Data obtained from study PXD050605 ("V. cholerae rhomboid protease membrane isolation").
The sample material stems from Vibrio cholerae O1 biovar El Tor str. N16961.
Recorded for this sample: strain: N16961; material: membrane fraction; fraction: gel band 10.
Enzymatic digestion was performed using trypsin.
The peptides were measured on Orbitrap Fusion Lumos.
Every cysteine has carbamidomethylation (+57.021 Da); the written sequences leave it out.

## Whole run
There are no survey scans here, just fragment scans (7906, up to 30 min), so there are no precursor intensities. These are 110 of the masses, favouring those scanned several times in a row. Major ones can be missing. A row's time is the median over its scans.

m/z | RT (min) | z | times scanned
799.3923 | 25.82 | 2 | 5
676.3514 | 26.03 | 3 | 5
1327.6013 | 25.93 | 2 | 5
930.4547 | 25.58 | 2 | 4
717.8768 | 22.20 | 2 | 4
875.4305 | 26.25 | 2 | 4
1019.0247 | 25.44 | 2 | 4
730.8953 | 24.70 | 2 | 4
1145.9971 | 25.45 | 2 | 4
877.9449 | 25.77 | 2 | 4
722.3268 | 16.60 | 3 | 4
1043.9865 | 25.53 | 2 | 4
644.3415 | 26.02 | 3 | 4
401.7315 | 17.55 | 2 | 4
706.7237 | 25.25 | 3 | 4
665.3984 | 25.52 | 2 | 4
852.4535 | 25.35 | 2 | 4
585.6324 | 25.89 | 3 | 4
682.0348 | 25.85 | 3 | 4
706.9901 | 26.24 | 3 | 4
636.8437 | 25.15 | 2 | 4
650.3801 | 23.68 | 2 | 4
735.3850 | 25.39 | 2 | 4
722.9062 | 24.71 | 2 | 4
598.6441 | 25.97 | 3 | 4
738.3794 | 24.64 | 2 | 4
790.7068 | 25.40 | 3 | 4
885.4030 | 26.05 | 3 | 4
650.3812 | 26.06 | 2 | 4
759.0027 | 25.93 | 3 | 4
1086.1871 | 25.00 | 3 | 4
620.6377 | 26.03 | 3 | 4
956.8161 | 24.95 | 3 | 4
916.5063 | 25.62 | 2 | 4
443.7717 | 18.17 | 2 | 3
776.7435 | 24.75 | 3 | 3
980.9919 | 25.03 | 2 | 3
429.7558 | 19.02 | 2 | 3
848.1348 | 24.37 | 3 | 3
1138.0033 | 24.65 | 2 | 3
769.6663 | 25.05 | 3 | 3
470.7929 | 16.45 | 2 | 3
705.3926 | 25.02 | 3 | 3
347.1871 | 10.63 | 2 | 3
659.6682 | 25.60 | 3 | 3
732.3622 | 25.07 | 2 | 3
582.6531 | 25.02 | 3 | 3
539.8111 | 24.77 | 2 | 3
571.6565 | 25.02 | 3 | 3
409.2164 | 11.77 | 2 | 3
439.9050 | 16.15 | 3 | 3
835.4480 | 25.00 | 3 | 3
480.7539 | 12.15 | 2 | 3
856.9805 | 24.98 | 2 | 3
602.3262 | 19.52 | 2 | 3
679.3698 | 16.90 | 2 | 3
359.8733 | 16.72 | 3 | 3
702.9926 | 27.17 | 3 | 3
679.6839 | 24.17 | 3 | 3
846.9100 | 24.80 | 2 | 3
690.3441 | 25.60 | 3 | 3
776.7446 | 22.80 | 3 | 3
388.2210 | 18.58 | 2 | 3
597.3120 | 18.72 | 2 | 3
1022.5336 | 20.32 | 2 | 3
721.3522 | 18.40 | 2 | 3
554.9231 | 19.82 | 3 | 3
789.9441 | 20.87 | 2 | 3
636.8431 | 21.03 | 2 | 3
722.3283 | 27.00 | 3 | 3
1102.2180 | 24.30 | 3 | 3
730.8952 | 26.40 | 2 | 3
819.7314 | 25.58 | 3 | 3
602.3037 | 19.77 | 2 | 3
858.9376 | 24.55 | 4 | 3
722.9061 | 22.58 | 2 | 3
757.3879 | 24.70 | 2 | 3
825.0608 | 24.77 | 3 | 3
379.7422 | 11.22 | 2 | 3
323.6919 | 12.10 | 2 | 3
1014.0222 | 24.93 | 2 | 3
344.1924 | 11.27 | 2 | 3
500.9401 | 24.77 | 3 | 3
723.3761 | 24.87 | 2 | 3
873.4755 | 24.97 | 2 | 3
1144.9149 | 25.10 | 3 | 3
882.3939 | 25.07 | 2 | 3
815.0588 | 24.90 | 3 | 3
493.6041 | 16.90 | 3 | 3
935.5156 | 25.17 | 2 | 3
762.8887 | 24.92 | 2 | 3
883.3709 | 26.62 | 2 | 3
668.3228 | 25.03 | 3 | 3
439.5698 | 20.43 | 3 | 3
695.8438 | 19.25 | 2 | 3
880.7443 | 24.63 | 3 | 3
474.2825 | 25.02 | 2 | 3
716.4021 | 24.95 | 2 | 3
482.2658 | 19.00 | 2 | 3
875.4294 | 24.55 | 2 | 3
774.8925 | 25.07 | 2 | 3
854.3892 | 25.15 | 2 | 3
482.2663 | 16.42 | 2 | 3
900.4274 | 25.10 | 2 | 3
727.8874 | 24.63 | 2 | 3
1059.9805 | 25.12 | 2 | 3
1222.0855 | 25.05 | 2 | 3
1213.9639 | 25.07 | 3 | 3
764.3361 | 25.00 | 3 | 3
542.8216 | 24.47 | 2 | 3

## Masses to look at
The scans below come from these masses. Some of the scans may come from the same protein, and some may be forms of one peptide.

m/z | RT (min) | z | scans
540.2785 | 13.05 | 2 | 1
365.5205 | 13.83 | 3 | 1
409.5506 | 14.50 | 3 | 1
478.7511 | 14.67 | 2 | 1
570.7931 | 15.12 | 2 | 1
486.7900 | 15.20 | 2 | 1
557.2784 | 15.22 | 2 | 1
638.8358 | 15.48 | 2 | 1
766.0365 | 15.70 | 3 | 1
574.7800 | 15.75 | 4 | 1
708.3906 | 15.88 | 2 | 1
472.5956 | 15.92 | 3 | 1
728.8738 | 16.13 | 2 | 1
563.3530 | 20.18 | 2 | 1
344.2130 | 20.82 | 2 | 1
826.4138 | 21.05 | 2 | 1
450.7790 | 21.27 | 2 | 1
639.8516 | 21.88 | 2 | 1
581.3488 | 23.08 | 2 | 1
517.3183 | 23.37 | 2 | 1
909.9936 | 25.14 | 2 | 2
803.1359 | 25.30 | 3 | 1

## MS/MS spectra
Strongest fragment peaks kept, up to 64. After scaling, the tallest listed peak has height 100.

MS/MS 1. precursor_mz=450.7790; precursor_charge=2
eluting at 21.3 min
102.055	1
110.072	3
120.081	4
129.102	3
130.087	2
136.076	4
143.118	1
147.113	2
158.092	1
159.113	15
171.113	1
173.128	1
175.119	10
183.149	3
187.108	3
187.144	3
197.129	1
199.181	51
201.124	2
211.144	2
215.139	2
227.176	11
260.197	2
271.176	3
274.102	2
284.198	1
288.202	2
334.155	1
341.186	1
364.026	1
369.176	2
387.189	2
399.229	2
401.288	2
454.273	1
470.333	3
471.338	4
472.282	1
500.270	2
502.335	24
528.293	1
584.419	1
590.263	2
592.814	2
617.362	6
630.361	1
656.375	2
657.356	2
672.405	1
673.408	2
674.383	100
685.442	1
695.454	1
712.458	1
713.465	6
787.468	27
Proposed sequence: LLGDTLLR, 0.99
Protein: Leucine-responsive regulatory protein (VC_1904, Q9KQU4)
Ions assigned: [(674.383, "y6"), (199.181, "a2"), (787.468, "y7"), (502.335, "y4"), (227.176, "b2"), (175.119, "y1"), (617.362, "y5"), (187.144, "TL-CO internal"), (271.176, "y2-NH3"), (657.356, "y6-NH3"), (656.375, "y6-H2O"), (401.288, "y3"), (215.139, "TL internal"), (288.202, "y2"), (387.189, "LGDT internal"), (274.102, "GDT internal"), (500.270, "b5"), (171.113, "LG internal"), (143.118, "LG-CO internal"), (158.092, "y1-NH3"), (284.198, "b3"), (197.129, "TL-H2O internal")]

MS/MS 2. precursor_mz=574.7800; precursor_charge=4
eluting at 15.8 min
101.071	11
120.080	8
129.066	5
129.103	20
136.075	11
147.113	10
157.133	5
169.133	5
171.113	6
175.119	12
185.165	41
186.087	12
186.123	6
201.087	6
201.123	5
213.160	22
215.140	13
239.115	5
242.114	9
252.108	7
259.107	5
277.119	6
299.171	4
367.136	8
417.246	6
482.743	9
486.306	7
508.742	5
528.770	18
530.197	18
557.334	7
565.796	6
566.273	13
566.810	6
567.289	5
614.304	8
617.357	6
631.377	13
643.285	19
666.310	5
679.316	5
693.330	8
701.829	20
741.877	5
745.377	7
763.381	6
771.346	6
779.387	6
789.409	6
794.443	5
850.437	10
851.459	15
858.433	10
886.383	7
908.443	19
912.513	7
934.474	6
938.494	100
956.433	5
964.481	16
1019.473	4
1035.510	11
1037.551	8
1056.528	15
Proposed sequence: NHDYLQGQIGNPTGEDAPNKK, 0.99
Protein: Fructose-bisphosphate aldolase (VC_0478, Q9KUN7)
Ions assigned: [(129.103, "y1-H2O"), (643.285, "b5"), (530.197, "b4"), (528.770, "y10²⁺"), (1056.528, "y10"), (101.071, "immonium Q"), (136.075, "immonium Y"), (147.113, "y1"), (858.433, "y8"), (614.304, "y12²⁺"), (367.136, "b3"), (252.108, "b2"), (557.334, "y5"), (486.306, "y4"), (771.346, "b6"), (763.381, "y15²⁺"), (956.433, "b8"), (299.171, "LQG internal")]

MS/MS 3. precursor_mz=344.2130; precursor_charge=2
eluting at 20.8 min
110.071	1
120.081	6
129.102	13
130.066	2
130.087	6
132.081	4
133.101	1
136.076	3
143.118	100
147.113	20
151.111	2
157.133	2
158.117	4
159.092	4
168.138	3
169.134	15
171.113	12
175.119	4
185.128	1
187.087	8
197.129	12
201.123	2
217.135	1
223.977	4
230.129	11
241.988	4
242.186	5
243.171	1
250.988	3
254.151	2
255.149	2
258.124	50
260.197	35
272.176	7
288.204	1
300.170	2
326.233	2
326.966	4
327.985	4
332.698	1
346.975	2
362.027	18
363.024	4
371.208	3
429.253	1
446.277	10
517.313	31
Proposed sequence: no peptide assigned

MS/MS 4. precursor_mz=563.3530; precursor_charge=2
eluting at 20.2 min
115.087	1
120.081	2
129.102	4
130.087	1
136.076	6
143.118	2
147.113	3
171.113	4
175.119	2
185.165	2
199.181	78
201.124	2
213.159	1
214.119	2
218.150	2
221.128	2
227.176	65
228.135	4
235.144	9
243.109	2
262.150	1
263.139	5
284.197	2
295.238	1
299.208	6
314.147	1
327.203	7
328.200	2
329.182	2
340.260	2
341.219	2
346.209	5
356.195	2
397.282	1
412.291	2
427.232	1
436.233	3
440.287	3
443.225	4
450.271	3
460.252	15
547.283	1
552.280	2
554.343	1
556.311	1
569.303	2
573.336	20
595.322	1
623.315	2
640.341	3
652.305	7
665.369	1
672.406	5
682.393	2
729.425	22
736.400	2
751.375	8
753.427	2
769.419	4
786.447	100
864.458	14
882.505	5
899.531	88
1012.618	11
Proposed sequence: ILIGGVINQAK, 0.99
Protein: Transcriptional regulator, ROK family (VC_2007, Q9KQJ1)
Ions assigned: [(786.447, "y8"), (899.531, "y9"), (199.181, "a2"), (227.176, "b2"), (729.425, "y7"), (573.336, "y5"), (460.252, "y4"), (1012.618, "y10"), (327.203, "VIN internal"), (346.209, "y3"), (672.406, "y6"), (882.505, "y9-NH3"), (171.113, "IG internal"), (228.135, "IN internal"), (769.419, "y8-NH3"), (129.102, "y1-H2O"), (443.225, "y4-NH3"), (450.271, "y9²⁺"), (147.113, "y1"), (218.150, "y2"), (284.197, "LIG internal"), (243.109, "NQ internal"), (329.182, "y3-NH3"), (328.200, "y3-H2O"), (185.165, "VI-CO internal"), (340.260, "b3"), (356.195, "INQ internal"), (214.119, "GGV internal"), (201.124, "y2-NH3"), (341.219, "LIGG internal"), (143.118, "IG-CO internal"), (314.147, "NQA internal"), (556.311, "y5-NH3"), (130.087, "y1-NH3"), (554.343, "parent-H2O²⁺"), (213.159, "VI internal"), (397.282, "b4"), (427.232, "INQA internal")]
Likely co-fragmented peptide: YVIVTDFNR, 2+, precursor 563.80. Ions: y1 175.119, b2 263.139, y3 436.233, y5 652.305, y6 751.375, y7 864.458

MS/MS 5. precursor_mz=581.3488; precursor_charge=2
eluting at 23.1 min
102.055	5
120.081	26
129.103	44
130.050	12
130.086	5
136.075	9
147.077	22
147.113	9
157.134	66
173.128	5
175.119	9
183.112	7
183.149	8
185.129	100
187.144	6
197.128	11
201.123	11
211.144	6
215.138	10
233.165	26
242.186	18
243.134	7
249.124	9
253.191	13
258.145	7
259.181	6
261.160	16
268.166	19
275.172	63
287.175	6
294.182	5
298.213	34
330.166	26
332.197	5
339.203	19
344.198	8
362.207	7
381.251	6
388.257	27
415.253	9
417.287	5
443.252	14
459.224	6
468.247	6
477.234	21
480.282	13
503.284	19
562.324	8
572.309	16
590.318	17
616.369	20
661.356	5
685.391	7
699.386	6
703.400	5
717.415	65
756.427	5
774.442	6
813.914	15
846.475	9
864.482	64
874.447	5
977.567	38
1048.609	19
Proposed sequence: LALFTLDIKQ, 0.99
Protein: MSHA biogenesis protein MshK (VC_0401, H9L4T2)
Ions assigned: [(185.129, "b2"), (157.134, "a2"), (717.415, "y6"), (864.482, "y7"), (275.172, "y2"), (977.567, "y8"), (298.213, "b3"), (388.257, "y3"), (330.166, "TLD internal"), (120.081, "immonium F"), (233.165, "LF-CO internal"), (147.077, "y1"), (477.234, "FTLD internal"), (616.369, "y5"), (1048.609, "y9"), (503.284, "y4"), (242.186, "IK internal"), (261.160, "LF internal"), (443.252, "TLDI internal"), (480.282, "y8-H2O²⁺"), (130.050, "y1-NH3"), (197.128, "TL-H2O internal"), (215.138, "TL internal"), (846.475, "y7-H2O"), (249.124, "FT internal"), (344.198, "LFT-H2O internal"), (362.207, "LFT internal"), (258.145, "y2-NH3"), (187.144, "TL-CO internal"), (774.442, "b7"), (756.427, "b7-H2O"), (332.197, "ALF internal")]

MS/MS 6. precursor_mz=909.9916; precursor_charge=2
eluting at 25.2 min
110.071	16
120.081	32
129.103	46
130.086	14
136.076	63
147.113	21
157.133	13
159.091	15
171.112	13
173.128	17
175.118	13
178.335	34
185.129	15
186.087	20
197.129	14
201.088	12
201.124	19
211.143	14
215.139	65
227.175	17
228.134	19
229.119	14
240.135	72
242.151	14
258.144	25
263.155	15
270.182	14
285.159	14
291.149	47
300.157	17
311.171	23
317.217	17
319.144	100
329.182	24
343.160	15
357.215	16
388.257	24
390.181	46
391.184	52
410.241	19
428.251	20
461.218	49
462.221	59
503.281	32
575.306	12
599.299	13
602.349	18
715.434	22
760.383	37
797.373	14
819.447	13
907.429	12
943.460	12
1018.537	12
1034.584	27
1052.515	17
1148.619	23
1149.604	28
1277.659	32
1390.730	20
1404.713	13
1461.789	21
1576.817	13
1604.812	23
Proposed sequence: no reliable match

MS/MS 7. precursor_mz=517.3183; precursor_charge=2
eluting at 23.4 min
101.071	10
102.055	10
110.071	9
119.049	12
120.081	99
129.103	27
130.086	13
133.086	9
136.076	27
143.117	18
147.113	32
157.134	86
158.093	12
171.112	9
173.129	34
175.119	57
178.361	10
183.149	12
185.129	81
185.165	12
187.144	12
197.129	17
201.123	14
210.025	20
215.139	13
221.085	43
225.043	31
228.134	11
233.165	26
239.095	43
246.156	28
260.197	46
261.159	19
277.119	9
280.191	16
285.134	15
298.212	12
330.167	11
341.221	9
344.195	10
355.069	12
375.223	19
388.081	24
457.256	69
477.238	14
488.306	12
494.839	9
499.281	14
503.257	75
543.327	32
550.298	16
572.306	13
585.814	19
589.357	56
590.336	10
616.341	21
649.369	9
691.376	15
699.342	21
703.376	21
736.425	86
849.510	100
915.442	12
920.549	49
Compared with scan 5, this peptide measures about 128.06 Da lighter. The peaks in common include that scan's b2 and b3. Shifted by that mass: scan 5's y2 to 147.113 (y1 here), y3 to 260.197 (y2 here), y4 to 375.223 (y3 here), y5 to 488.306 (y4 here), y6 to 589.357 (y5 here).
Proposed sequence: LALFTLDIK, 0.99
Protein: MSHA biogenesis protein MshK (VC_0401, H9L4T2)
Ions assigned: [(849.510, "y7"), (120.081, "immonium F"), (157.134, "a2"), (736.425, "y6"), (185.129, "b2"), (589.357, "y5"), (920.549, "y8"), (260.197, "y2"), (147.113, "y1"), (129.103, "y1-H2O"), (233.165, "LF-CO internal"), (261.159, "LF internal"), (375.223, "y3"), (197.129, "TL-H2O internal"), (477.238, "FTLD internal"), (130.086, "y1-NH3"), (215.139, "TL internal"), (488.306, "y4"), (298.212, "b3"), (187.144, "TL-CO internal"), (330.167, "TLD internal")]

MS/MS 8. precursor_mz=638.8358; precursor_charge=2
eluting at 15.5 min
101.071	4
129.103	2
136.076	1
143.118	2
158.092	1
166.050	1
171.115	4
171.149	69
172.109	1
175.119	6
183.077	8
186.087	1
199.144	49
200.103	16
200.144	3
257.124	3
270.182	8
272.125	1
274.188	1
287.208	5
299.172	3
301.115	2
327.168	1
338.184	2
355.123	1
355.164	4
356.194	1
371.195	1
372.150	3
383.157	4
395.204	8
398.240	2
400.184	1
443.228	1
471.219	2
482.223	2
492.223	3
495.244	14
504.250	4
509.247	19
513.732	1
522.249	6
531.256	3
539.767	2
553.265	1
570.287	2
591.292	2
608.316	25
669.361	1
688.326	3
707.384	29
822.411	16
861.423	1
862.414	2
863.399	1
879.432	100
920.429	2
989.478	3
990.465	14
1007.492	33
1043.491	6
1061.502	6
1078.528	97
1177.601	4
Proposed sequence: VVAQGDVVNGYR, 0.99
Protein: MSHA biogenesis protein MshK (VC_0401, H9L4T2)
Ions assigned: [(879.432, "y8"), (1078.528, "y10"), (171.149, "a2"), (199.144, "b2"), (1007.492, "y9"), (707.384, "y6"), (608.316, "y5"), (509.247, "y4"), (200.103, "AQ internal"), (822.411, "y7"), (495.244, "y9-H2O²⁺"), (990.465, "y9-NH3"), (270.182, "b3"), (395.204, "y3"), (175.119, "y1"), (1061.502, "y10-NH3"), (101.071, "immonium Q"), (1177.601, "y11"), (171.115, "VA internal"), (504.250, "y9²⁺"), (299.172, "VAQ internal"), (492.223, "y4-NH3"), (372.150, "AQGD internal"), (989.478, "y9-H2O"), (531.256, "y10-NH3²⁺"), (257.124, "AQG internal"), (570.287, "b6"), (862.414, "y8-NH3"), (539.767, "y10²⁺"), (301.115, "QGD internal"), (591.292, "y5-NH3"), (143.118, "VA-CO internal"), (398.240, "b4"), (338.184, "y2"), (371.195, "GDVV internal"), (356.194, "VAQG internal"), (861.423, "y8-H2O"), (272.125, "GDV internal"), (172.109, "AQ-CO internal"), (158.092, "y1-NH3"), (553.265, "b6-NH3"), (400.184, "QGDV internal"), (186.087, "QG internal"), (669.361, "b7"), (136.076, "immonium Y")]

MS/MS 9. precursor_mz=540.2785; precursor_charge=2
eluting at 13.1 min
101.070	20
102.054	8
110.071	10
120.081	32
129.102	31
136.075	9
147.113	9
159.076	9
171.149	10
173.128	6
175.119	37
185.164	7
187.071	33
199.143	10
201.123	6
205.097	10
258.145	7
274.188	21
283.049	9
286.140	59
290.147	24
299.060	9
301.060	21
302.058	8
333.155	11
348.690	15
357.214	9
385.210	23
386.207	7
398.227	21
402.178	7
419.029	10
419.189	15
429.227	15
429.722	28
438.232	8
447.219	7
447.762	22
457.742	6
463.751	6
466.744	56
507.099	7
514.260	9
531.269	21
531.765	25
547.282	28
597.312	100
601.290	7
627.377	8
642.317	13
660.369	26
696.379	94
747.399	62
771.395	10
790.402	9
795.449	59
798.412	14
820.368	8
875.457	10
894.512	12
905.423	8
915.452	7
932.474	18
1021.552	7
Proposed sequence: FGQSLKEDR, 0.99
Protein: Cell division protein ZapD (zapD, Q9KPE2)
Ions assigned: [(747.399, "y6"), (466.744, "y8²⁺"), (175.119, "y1"), (120.081, "immonium F"), (429.722, "y7-NH3²⁺"), (547.282, "y4"), (660.369, "y5"), (531.765, "parent-NH3²⁺"), (290.147, "y2"), (531.269, "parent-H2O²⁺"), (101.070, "immonium Q"), (932.474, "y8"), (429.227, "y7-H2O²⁺"), (419.189, "y3"), (333.155, "b3"), (205.097, "b2"), (875.457, "y7"), (790.402, "b7"), (905.423, "b8"), (102.054, "immonium E"), (438.232, "y7²⁺"), (915.452, "y8-NH3"), (402.178, "b4-H2O"), (457.742, "y8-H2O²⁺")]
Likely co-fragmented peptide: GEVVVGHEVR, 2+, precursor 540.80. Ions: b2 187.071, y2 274.188, b3 286.140, b4 385.210, y5 597.312, y6 696.379, y7 795.449, y8 894.512

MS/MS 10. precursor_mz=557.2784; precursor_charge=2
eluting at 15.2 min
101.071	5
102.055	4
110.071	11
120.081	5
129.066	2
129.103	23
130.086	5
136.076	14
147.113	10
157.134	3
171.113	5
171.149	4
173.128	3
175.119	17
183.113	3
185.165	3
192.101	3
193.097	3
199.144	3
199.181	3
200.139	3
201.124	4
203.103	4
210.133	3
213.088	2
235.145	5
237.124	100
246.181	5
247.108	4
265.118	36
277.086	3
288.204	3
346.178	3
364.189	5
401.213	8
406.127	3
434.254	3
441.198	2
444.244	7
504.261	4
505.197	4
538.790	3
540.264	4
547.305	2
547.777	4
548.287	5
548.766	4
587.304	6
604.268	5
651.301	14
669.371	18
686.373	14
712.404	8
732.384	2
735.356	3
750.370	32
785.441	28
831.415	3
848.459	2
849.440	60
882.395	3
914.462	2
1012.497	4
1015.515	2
Proposed sequence: TYVVM(ox)EEVK, 0.99
Protein: Leucine-responsive regulatory protein (VC_1904, Q9KQU4)
Ions assigned: [(237.124, "a2"), (849.440, "y7"), (265.118, "b2"), (750.370, "y6"), (785.441, "y7-CH4SO"), (129.103, "y1-H2O"), (686.373, "y6-CH4SO"), (651.301, "y5"), (136.076, "immonium Y"), (147.113, "y1"), (587.304, "y5-CH4SO"), (364.189, "b3"), (130.086, "y1-NH3"), (246.181, "y2"), (1012.497, "y8"), (102.055, "immonium E"), (505.197, "VM(ox)EE internal"), (247.108, "b2-H2O"), (548.766, "parent-NH3²⁺"), (171.149, "VV-CO internal"), (277.086, "M(ox)E internal"), (199.144, "VV internal"), (346.178, "b3-H2O"), (406.127, "M(ox)EE internal")]

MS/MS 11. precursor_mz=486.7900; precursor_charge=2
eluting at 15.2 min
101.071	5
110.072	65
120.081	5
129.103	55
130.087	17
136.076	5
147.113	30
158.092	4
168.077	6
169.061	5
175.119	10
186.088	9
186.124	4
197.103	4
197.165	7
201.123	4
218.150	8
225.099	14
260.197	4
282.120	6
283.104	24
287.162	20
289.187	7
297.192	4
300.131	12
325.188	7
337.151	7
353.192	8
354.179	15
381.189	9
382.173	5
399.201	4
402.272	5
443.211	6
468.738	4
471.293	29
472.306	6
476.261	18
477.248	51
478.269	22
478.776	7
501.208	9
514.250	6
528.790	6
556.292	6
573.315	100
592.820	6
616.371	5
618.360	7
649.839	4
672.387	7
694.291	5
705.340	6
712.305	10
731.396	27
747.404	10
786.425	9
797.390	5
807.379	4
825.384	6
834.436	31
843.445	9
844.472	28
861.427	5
Proposed sequence: KIDDVLAAK, 0.99
Protein: Ribosome-recycling factor (frr, Q9KPV5)
Ions assigned: [(129.103, "y1-H2O"), (147.113, "y1"), (844.472, "y8"), (731.396, "y7"), (130.087, "y1-NH3"), (218.150, "y2"), (289.187, "y3"), (402.272, "y4"), (616.371, "y6"), (201.123, "y2-NH3")]
Likely co-fragmented peptide: HSEFPGGLK, 2+, precursor 486.25. Ions: b2 225.099, y2 260.197, y5 471.293, b4 501.208, y6 618.360, b7 712.305, y7 747.404, y8 834.436

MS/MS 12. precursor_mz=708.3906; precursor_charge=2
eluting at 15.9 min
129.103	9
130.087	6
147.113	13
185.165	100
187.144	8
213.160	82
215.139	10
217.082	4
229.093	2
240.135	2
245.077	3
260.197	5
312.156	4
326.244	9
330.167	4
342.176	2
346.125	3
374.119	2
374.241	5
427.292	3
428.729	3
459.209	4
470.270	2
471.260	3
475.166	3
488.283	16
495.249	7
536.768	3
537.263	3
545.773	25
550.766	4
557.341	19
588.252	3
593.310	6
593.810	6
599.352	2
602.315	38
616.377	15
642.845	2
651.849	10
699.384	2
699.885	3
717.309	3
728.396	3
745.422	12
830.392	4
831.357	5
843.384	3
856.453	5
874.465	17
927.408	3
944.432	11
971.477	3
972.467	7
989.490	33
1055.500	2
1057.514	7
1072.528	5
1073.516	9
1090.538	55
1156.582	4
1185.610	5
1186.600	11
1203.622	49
Proposed sequence: LVLTDEEKNNLK, 0.99
Protein: Cyclic GMP-AMP synthase (dncV, Q9KVG7)
Ions assigned: [(185.165, "a2"), (213.160, "b2"), (1090.538, "y9"), (1203.622, "y10"), (602.315, "y10²⁺"), (989.490, "y8"), (545.773, "y9²⁺"), (874.465, "y7"), (488.283, "y4"), (616.377, "y5"), (147.113, "y1"), (745.422, "y6"), (1186.600, "y10-NH3"), (215.139, "LT internal"), (651.849, "y11²⁺"), (1073.516, "y9-NH3"), (129.103, "y1-H2O"), (326.244, "b3"), (187.144, "LT-CO internal"), (495.249, "y8²⁺"), (972.467, "y8-NH3"), (593.810, "y10-H2O²⁺ 13C"), (130.087, "y1-NH3"), (593.310, "y10-H2O²⁺"), (260.197, "y2"), (1185.610, "y10-H2O"), (1072.528, "y9-H2O"), (374.241, "y3"), (856.453, "y7-H2O"), (312.156, "LTD-H2O internal"), (1156.582, "b10"), (330.167, "LTD internal"), (217.082, "TD internal"), (459.209, "LTDE internal"), (537.263, "y9-NH3²⁺"), (728.396, "y6-NH3"), (475.166, "TDEE internal"), (471.260, "y4-NH3"), (427.292, "b4"), (536.768, "y9-H2O²⁺"), (699.885, "parent-H2O²⁺ 13C"), (346.125, "TDE internal"), (971.477, "y8-H2O"), (428.729, "y7-H2O²⁺"), (245.077, "DE internal"), (342.176, "NNL internal"), (470.270, "y4-H2O"), (642.845, "y11-H2O²⁺"), (374.119, "DEE internal"), (229.093, "NN internal"), (599.352, "y5-NH3"), (699.384, "parent-H2O²⁺")]

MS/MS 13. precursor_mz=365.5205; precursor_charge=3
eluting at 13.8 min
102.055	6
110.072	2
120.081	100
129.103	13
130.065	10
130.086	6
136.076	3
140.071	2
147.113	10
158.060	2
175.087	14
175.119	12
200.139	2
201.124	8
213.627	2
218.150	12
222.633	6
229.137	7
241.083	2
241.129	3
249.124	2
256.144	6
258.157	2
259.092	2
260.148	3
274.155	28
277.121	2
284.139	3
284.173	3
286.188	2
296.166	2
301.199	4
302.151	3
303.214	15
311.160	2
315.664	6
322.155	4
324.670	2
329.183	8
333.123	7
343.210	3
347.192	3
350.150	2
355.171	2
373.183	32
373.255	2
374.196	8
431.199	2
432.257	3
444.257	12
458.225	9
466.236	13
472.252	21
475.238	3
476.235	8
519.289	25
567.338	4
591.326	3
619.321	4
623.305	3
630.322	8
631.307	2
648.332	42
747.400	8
Proposed sequence: TRDVFEEAK, 0.99
Protein: Cyclic GMP-AMP synthase (dncV, Q9KVG7)
Ions assigned: [(120.081, "immonium F"), (373.183, "b3"), (472.252, "b4"), (129.103, "y1-H2O"), (218.150, "y2"), (444.257, "a4"), (147.113, "y1"), (458.225, "y4-H2O"), (476.235, "y4"), (329.183, "y3-H2O"), (201.124, "y2-NH3"), (130.086, "y1-NH3"), (102.055, "immonium E"), (619.321, "b5"), (347.192, "y3"), (241.129, "b2-NH3"), (591.326, "a5"), (623.305, "y5"), (258.157, "b2"), (200.139, "y2-H2O"), (259.092, "EE internal"), (241.083, "EE-H2O internal"), (355.171, "b3-H2O")]

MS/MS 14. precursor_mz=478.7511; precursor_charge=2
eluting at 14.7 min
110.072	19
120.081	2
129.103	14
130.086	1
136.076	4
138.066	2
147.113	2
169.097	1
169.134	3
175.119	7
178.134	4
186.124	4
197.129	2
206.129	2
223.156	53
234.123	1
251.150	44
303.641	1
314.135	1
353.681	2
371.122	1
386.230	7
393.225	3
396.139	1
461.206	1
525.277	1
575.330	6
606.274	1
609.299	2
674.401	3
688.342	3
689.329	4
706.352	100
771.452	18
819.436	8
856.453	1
Proposed sequence: HLPSEFAR, 0.99
Protein: Cyclic GMP-AMP synthase (dncV, Q9KVG7)
Ions assigned: [(706.352, "y6"), (223.156, "a2"), (251.150, "b2"), (110.072, "immonium H"), (819.436, "y7"), (175.119, "y1"), (689.329, "y6-NH3"), (393.225, "y3"), (688.342, "y6-H2O"), (609.299, "y5"), (120.081, "immonium F"), (353.681, "y6²⁺"), (314.135, "PSE internal"), (461.206, "PSEF internal")]

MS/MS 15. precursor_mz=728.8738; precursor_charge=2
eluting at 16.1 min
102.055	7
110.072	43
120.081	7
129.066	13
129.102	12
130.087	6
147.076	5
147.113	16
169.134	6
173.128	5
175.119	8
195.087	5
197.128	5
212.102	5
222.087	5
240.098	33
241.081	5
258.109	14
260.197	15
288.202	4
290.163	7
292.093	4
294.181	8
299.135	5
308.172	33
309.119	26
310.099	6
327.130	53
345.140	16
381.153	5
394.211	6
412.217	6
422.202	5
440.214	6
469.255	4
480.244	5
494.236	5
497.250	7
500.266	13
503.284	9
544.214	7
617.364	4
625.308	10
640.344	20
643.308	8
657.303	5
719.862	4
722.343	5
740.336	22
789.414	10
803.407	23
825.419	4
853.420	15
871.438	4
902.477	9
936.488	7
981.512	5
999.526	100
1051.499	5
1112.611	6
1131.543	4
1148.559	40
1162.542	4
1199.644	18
Proposed sequence: EQSLPVYHQDLK, 0.99
Protein: Transcriptional regulator, ROK family (VC_2007, Q9KQJ1)
Ions assigned: [(999.526, "y8"), (327.130, "b3-H2O"), (110.072, "immonium H"), (240.098, "b2-H2O"), (803.407, "y6"), (740.336, "PVYHQD internal"), (640.344, "y5"), (1199.644, "y10"), (345.140, "b3"), (147.113, "y1"), (260.197, "y2"), (258.109, "b2"), (500.266, "y8²⁺"), (129.102, "y1-H2O"), (625.308, "PVYHQ internal"), (503.284, "y4"), (902.477, "y7"), (497.250, "PVYH internal"), (544.214, "YHQD internal"), (102.055, "a1"), (440.214, "b4-H2O"), (130.087, "y1-NH3"), (1112.611, "y9"), (169.134, "PV-CO internal"), (981.512, "y8-H2O"), (381.153, "HQD internal"), (494.236, "HQDL internal"), (197.128, "PV internal"), (241.081, "b2-NH3")]

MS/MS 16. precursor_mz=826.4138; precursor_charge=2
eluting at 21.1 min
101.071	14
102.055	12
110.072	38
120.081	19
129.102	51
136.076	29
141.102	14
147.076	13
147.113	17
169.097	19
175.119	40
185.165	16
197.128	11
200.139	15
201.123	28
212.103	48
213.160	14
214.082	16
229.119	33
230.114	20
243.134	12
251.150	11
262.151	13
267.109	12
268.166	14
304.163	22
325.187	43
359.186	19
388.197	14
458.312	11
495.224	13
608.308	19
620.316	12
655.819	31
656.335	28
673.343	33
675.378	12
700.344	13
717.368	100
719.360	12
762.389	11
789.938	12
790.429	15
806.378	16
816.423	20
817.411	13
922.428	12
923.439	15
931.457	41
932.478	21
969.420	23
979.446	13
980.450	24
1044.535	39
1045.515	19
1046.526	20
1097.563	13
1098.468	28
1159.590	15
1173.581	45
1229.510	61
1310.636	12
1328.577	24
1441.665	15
Proposed sequence: IDIHEIDQDDVLAR, 0.90
Protein: Transcriptional regulator, ROK family (VC_2007, Q9KQJ1)
Ions assigned: [(1173.581, "y10"), (931.457, "y8"), (175.119, "y1"), (1044.535, "y9"), (110.072, "immonium H"), (229.119, "b2"), (655.819, "y11²⁺"), (201.123, "a2"), (816.423, "y7"), (608.308, "b5"), (101.071, "immonium Q"), (495.224, "DIHE internal"), (817.411, "parent-H2O²⁺"), (102.055, "immonium E"), (1310.636, "y11"), (458.312, "y4")]

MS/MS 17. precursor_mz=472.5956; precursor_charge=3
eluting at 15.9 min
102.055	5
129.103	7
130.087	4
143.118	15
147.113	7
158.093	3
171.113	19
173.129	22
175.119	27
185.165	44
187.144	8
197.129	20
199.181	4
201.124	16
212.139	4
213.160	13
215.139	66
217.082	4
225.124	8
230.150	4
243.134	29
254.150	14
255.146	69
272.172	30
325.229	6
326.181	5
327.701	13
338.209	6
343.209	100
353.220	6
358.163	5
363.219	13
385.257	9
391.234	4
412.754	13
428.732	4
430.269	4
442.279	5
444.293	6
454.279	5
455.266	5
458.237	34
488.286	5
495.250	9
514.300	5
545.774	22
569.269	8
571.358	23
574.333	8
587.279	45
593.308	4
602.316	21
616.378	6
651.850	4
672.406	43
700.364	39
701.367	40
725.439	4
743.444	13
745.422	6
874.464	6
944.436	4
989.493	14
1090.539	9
The same neutral mass as scan 12, in a different charge state and at about the same time. Recurring here: scan 12's y6, y7, y8, y8²⁺, y9, y9²⁺, y10²⁺ and y11²⁺.
Proposed sequence: LVLTDEEKNNLK, 0.99
Protein: Cyclic GMP-AMP synthase (dncV, Q9KVG7)
Ions assigned: [(185.165, "a2"), (545.774, "y9²⁺"), (602.316, "y10²⁺"), (989.493, "y8"), (213.160, "b2"), (1090.539, "y9"), (495.250, "y8²⁺"), (147.113, "y1"), (129.103, "y1-H2O"), (874.464, "y7"), (616.378, "y5"), (745.422, "y6"), (488.286, "y4"), (102.055, "immonium E"), (651.850, "y11²⁺"), (593.308, "y10-H2O²⁺"), (130.087, "y1-NH3"), (428.732, "y7-H2O²⁺")]
Likely co-fragmented peptide: ELLEDPAR, 2+, precursor 471.75. Ions: y1 175.119, b2 243.134, y3 343.209, y4 458.237, y5 587.279, y6 700.364

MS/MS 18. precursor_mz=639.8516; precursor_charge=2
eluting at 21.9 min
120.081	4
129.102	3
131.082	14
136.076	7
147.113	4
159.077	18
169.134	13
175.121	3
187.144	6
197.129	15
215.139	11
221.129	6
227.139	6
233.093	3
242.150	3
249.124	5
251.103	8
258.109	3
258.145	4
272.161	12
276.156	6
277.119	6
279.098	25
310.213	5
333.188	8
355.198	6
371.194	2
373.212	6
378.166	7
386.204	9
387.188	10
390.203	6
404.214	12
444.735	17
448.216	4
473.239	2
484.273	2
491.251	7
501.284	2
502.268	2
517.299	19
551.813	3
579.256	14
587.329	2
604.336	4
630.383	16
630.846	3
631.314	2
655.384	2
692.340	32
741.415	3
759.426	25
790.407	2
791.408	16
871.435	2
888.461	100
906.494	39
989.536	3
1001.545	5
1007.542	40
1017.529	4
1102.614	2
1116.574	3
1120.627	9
Proposed sequence: SALTFEIIQEK, 0.99
Protein: Cyclic GMP-AMP synthase (dncV, Q9KVG7)
Ions assigned: [(1007.542, "y8"), (906.494, "y7"), (759.426, "y6"), (517.299, "y4"), (159.077, "b2"), (630.383, "y5"), (197.129, "LT-H2O internal"), (131.082, "a2"), (404.214, "y3"), (272.161, "b3"), (215.139, "LT internal"), (387.188, "y3-NH3"), (386.204, "y3-H2O"), (1120.627, "y9"), (491.251, "LTFE internal"), (378.166, "TFE internal"), (373.212, "b4"), (277.119, "FE internal"), (355.198, "b4-H2O"), (276.156, "y2"), (187.144, "LT-CO internal"), (221.129, "TF-CO internal"), (390.203, "FEI internal"), (249.124, "TF internal"), (120.081, "immonium F"), (258.145, "y2-H2O"), (147.113, "y1"), (129.102, "y1-H2O"), (741.415, "y6-H2O"), (242.150, "IQ internal"), (551.813, "y9-H2O²⁺"), (630.846, "parent-H2O²⁺"), (989.536, "y8-H2O"), (258.109, "QE internal"), (502.268, "b5-H2O"), (371.194, "IQE internal"), (1102.614, "y9-H2O"), (631.314, "b6-H2O"), (587.329, "y10-H2O²⁺")]

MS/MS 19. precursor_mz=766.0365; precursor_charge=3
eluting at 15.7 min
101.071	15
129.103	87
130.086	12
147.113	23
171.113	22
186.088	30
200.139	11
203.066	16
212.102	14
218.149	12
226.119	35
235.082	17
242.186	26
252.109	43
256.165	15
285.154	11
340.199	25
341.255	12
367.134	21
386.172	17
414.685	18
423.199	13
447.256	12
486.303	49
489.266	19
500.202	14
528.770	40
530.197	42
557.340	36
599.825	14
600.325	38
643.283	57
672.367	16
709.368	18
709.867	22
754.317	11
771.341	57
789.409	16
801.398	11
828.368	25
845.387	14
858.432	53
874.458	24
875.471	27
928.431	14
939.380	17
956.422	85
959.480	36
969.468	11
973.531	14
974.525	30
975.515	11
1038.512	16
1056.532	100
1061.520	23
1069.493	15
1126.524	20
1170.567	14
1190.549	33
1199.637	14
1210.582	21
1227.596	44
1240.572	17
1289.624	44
Same neutral mass as scan 2, in a different charge state and at about the same time. The peaks in common include that scan's b6, b8, y1, y4, y5, y8, y10 and y10²⁺.
Proposed sequence: NHDYLQGQIGNPTGEDAPNKK, 0.99
Protein: Fructose-bisphosphate aldolase (VC_0478, Q9KUN7)
Ions assigned: [(1056.532, "y10"), (129.103, "y1-H2O"), (956.422, "b8"), (643.283, "b5"), (771.341, "b6"), (858.432, "y8"), (486.303, "y4"), (1227.596, "y12"), (252.109, "b2"), (530.197, "b4"), (528.770, "y10²⁺"), (557.340, "y5"), (959.480, "y9"), (186.088, "QG internal"), (828.368, "b7"), (340.199, "PNK internal"), (147.113, "y1"), (171.113, "IG internal"), (367.134, "b3"), (1210.582, "y12-NH3"), (1126.524, "b10"), (414.685, "b7²⁺"), (386.172, "b6²⁺"), (235.082, "b2-NH3"), (1240.572, "b11"), (672.367, "y6"), (1038.512, "y10-H2O"), (101.071, "immonium Q"), (1069.493, "b9"), (1170.567, "y11"), (928.431, "a8"), (212.102, "NP internal"), (500.202, "PTGED internal"), (130.086, "y1-NH3"), (754.317, "b6-NH3"), (285.154, "IGN internal"), (801.398, "y7")]
Likely co-fragmented peptide: IKVESQDEIGDVAK, 2+, precursor 765.91. Ions: y2 218.149, b2 242.186, b3 341.255, y5 489.266, y11 1190.549, y12 1289.624

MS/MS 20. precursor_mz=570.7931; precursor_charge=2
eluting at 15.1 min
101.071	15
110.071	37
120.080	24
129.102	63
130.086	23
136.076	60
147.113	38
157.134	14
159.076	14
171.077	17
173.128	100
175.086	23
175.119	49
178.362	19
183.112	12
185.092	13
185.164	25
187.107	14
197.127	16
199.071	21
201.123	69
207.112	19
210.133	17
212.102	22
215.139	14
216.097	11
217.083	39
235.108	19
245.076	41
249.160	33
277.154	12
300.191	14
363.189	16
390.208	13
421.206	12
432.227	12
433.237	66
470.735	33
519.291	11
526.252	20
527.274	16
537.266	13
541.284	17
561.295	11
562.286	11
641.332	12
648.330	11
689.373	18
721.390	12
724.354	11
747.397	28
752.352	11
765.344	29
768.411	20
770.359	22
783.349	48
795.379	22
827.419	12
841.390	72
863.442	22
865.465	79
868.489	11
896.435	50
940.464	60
Proposed sequence: SLVAENHGWK, 0.99
Protein: Cyclic GMP-AMP synthase (dncV, Q9KVG7)
Ions assigned: [(173.128, "a2"), (841.390, "y7"), (201.123, "b2"), (129.102, "y1-H2O"), (940.464, "y8"), (147.113, "y1"), (110.071, "immonium H"), (470.735, "y8²⁺"), (130.086, "y1-NH3"), (770.359, "y6"), (527.274, "y4"), (300.191, "b3"), (390.208, "y3"), (421.206, "y7²⁺"), (183.112, "b2-H2O"), (562.286, "parent-NH3²⁺"), (752.352, "y6-H2O")]

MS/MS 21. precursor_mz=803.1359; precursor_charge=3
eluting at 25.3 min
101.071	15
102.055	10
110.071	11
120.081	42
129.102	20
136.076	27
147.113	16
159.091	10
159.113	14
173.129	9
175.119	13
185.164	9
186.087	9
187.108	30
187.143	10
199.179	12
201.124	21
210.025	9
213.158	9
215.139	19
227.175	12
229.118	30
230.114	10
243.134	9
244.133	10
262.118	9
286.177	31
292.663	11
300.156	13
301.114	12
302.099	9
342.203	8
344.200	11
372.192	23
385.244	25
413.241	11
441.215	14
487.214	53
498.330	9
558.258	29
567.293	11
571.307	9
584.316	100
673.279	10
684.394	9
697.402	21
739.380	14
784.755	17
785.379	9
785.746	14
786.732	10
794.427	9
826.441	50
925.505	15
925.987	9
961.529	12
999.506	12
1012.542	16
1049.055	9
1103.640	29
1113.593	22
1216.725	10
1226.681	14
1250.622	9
Proposed sequence: SVVVLLAASDLILTSVEIPPGASR, 0.90
Protein: Type II secretion system protein L (epsL, P45782)
Ions assigned: [(584.316, "y6"), (826.441, "y8"), (286.177, "b3"), (187.108, "b2"), (385.244, "b4"), (1113.593, "y11"), (697.402, "y7"), (1012.542, "y10"), (925.505, "y9"), (159.113, "a2"), (1226.681, "y12"), (175.119, "y1"), (292.663, "y6²⁺"), (567.293, "y6-NH3"), (230.114, "AAS internal"), (102.055, "immonium E"), (244.133, "y5²⁺"), (498.330, "b5"), (342.203, "DLI internal")]

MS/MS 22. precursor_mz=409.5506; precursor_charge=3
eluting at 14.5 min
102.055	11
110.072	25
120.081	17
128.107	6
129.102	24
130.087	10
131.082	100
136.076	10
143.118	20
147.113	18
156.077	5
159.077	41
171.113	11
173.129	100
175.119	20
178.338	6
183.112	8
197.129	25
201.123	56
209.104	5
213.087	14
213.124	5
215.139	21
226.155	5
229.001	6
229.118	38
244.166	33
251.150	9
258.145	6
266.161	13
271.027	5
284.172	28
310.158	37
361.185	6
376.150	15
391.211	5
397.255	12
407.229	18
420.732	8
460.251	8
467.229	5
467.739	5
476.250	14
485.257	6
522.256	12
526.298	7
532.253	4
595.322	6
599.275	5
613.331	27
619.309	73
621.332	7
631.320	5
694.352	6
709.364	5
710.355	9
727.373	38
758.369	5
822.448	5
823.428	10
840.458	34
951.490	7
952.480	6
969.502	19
Proposed sequence: SAVELNSELHK, 0.99
Protein: 2,3,4,5-tetrahydropyridine-2,6-dicarboxylate N-succinyltransferase (dapD, Q9KPN7)
Ions assigned: [(131.082, "a2"), (159.077, "b2"), (727.373, "y6"), (840.458, "y7"), (284.172, "y2"), (613.331, "y5"), (110.072, "immonium H"), (129.102, "y1-H2O"), (969.502, "y8"), (147.113, "y1"), (476.250, "y8-H2O²⁺"), (266.161, "y2-H2O"), (397.255, "y3"), (102.055, "immonium E"), (130.087, "y1-NH3"), (823.428, "y7-NH3"), (420.732, "y7²⁺"), (951.490, "y8-H2O"), (526.298, "y4"), (485.257, "y8²⁺"), (952.480, "y8-NH3"), (258.145, "b3"), (595.322, "y5-H2O"), (709.364, "y6-H2O"), (822.448, "y7-H2O"), (532.253, "b10-NH3²⁺")]

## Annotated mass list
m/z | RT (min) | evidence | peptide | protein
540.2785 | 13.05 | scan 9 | FGQSLKEDR | zapD
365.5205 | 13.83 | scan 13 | TRDVFEEAK | dncV
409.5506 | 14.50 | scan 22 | SAVELNSELHK | dapD
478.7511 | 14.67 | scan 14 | HLPSEFAR | dncV
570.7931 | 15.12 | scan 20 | SLVAENHGWK | dncV
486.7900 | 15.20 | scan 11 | KIDDVLAAK | frr
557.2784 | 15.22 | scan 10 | TYVVM(ox)EEVK | Leucine-responsive regulatory protein (Q9KQU4)
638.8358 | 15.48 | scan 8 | VVAQGDVVNGYR | MSHA biogenesis protein MshK (H9L4T2)
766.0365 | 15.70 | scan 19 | NHDYLQGQIGNPTGEDAPNKK | Fructose-bisphosphate aldolase (Q9KUN7)
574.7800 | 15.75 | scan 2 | NHDYLQGQIGNPTGEDAPNKK | Fructose-bisphosphate aldolase (Q9KUN7)
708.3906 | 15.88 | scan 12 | LVLTDEEKNNLK | dncV
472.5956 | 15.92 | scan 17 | LVLTDEEKNNLK | dncV
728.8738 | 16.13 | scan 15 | EQSLPVYHQDLK | Transcriptional regulator, ROK family (Q9KQJ1)
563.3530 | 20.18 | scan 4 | ILIGGVINQAK | Transcriptional regulator, ROK family (Q9KQJ1)
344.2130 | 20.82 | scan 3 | unknown | -
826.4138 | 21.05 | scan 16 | IDIHEIDQDDVLAR | Transcriptional regulator, ROK family (Q9KQJ1)
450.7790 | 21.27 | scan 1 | LLGDTLLR | Leucine-responsive regulatory protein (Q9KQU4)
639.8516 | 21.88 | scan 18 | SALTFEIIQEK | dncV
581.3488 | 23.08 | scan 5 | LALFTLDIKQ | MSHA biogenesis protein MshK (H9L4T2)
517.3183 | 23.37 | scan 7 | LALFTLDIK | MSHA biogenesis protein MshK (H9L4T2)
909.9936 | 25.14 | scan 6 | unknown | -
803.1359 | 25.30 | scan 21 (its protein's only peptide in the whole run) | SVVVLLAASDLILTSVEIPPGASR | epsL (rests on one peptide)

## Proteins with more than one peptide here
- Scans 1 and 10: 2 peptides of Leucine-responsive regulatory protein (VC_1904, Q9KQU4). These scans cover residues 130-137 and 146-154 of its 164 residues.
- Scans 4, 15 and 16: 3 peptides of Transcriptional regulator, ROK family (VC_2007, Q9KQJ1). These scans cover residues 113-126, 337-347 and 360-371 of its 405 residues.
- Scans 5, 7 and 8: 3 peptides of MSHA biogenesis protein MshK (VC_0401, H9L4T2). These scans cover residues 65-76 and 96-105 of its 105 residues.
- Scans 12, 13, 14, 17, 18 and 20: 5 peptides of Cyclic GMP-AMP synthase (dncV, Q9KVG7). These scans cover residues 22-33, 43-51, 60-70, 164-173 and 332-339 of its 436 residues.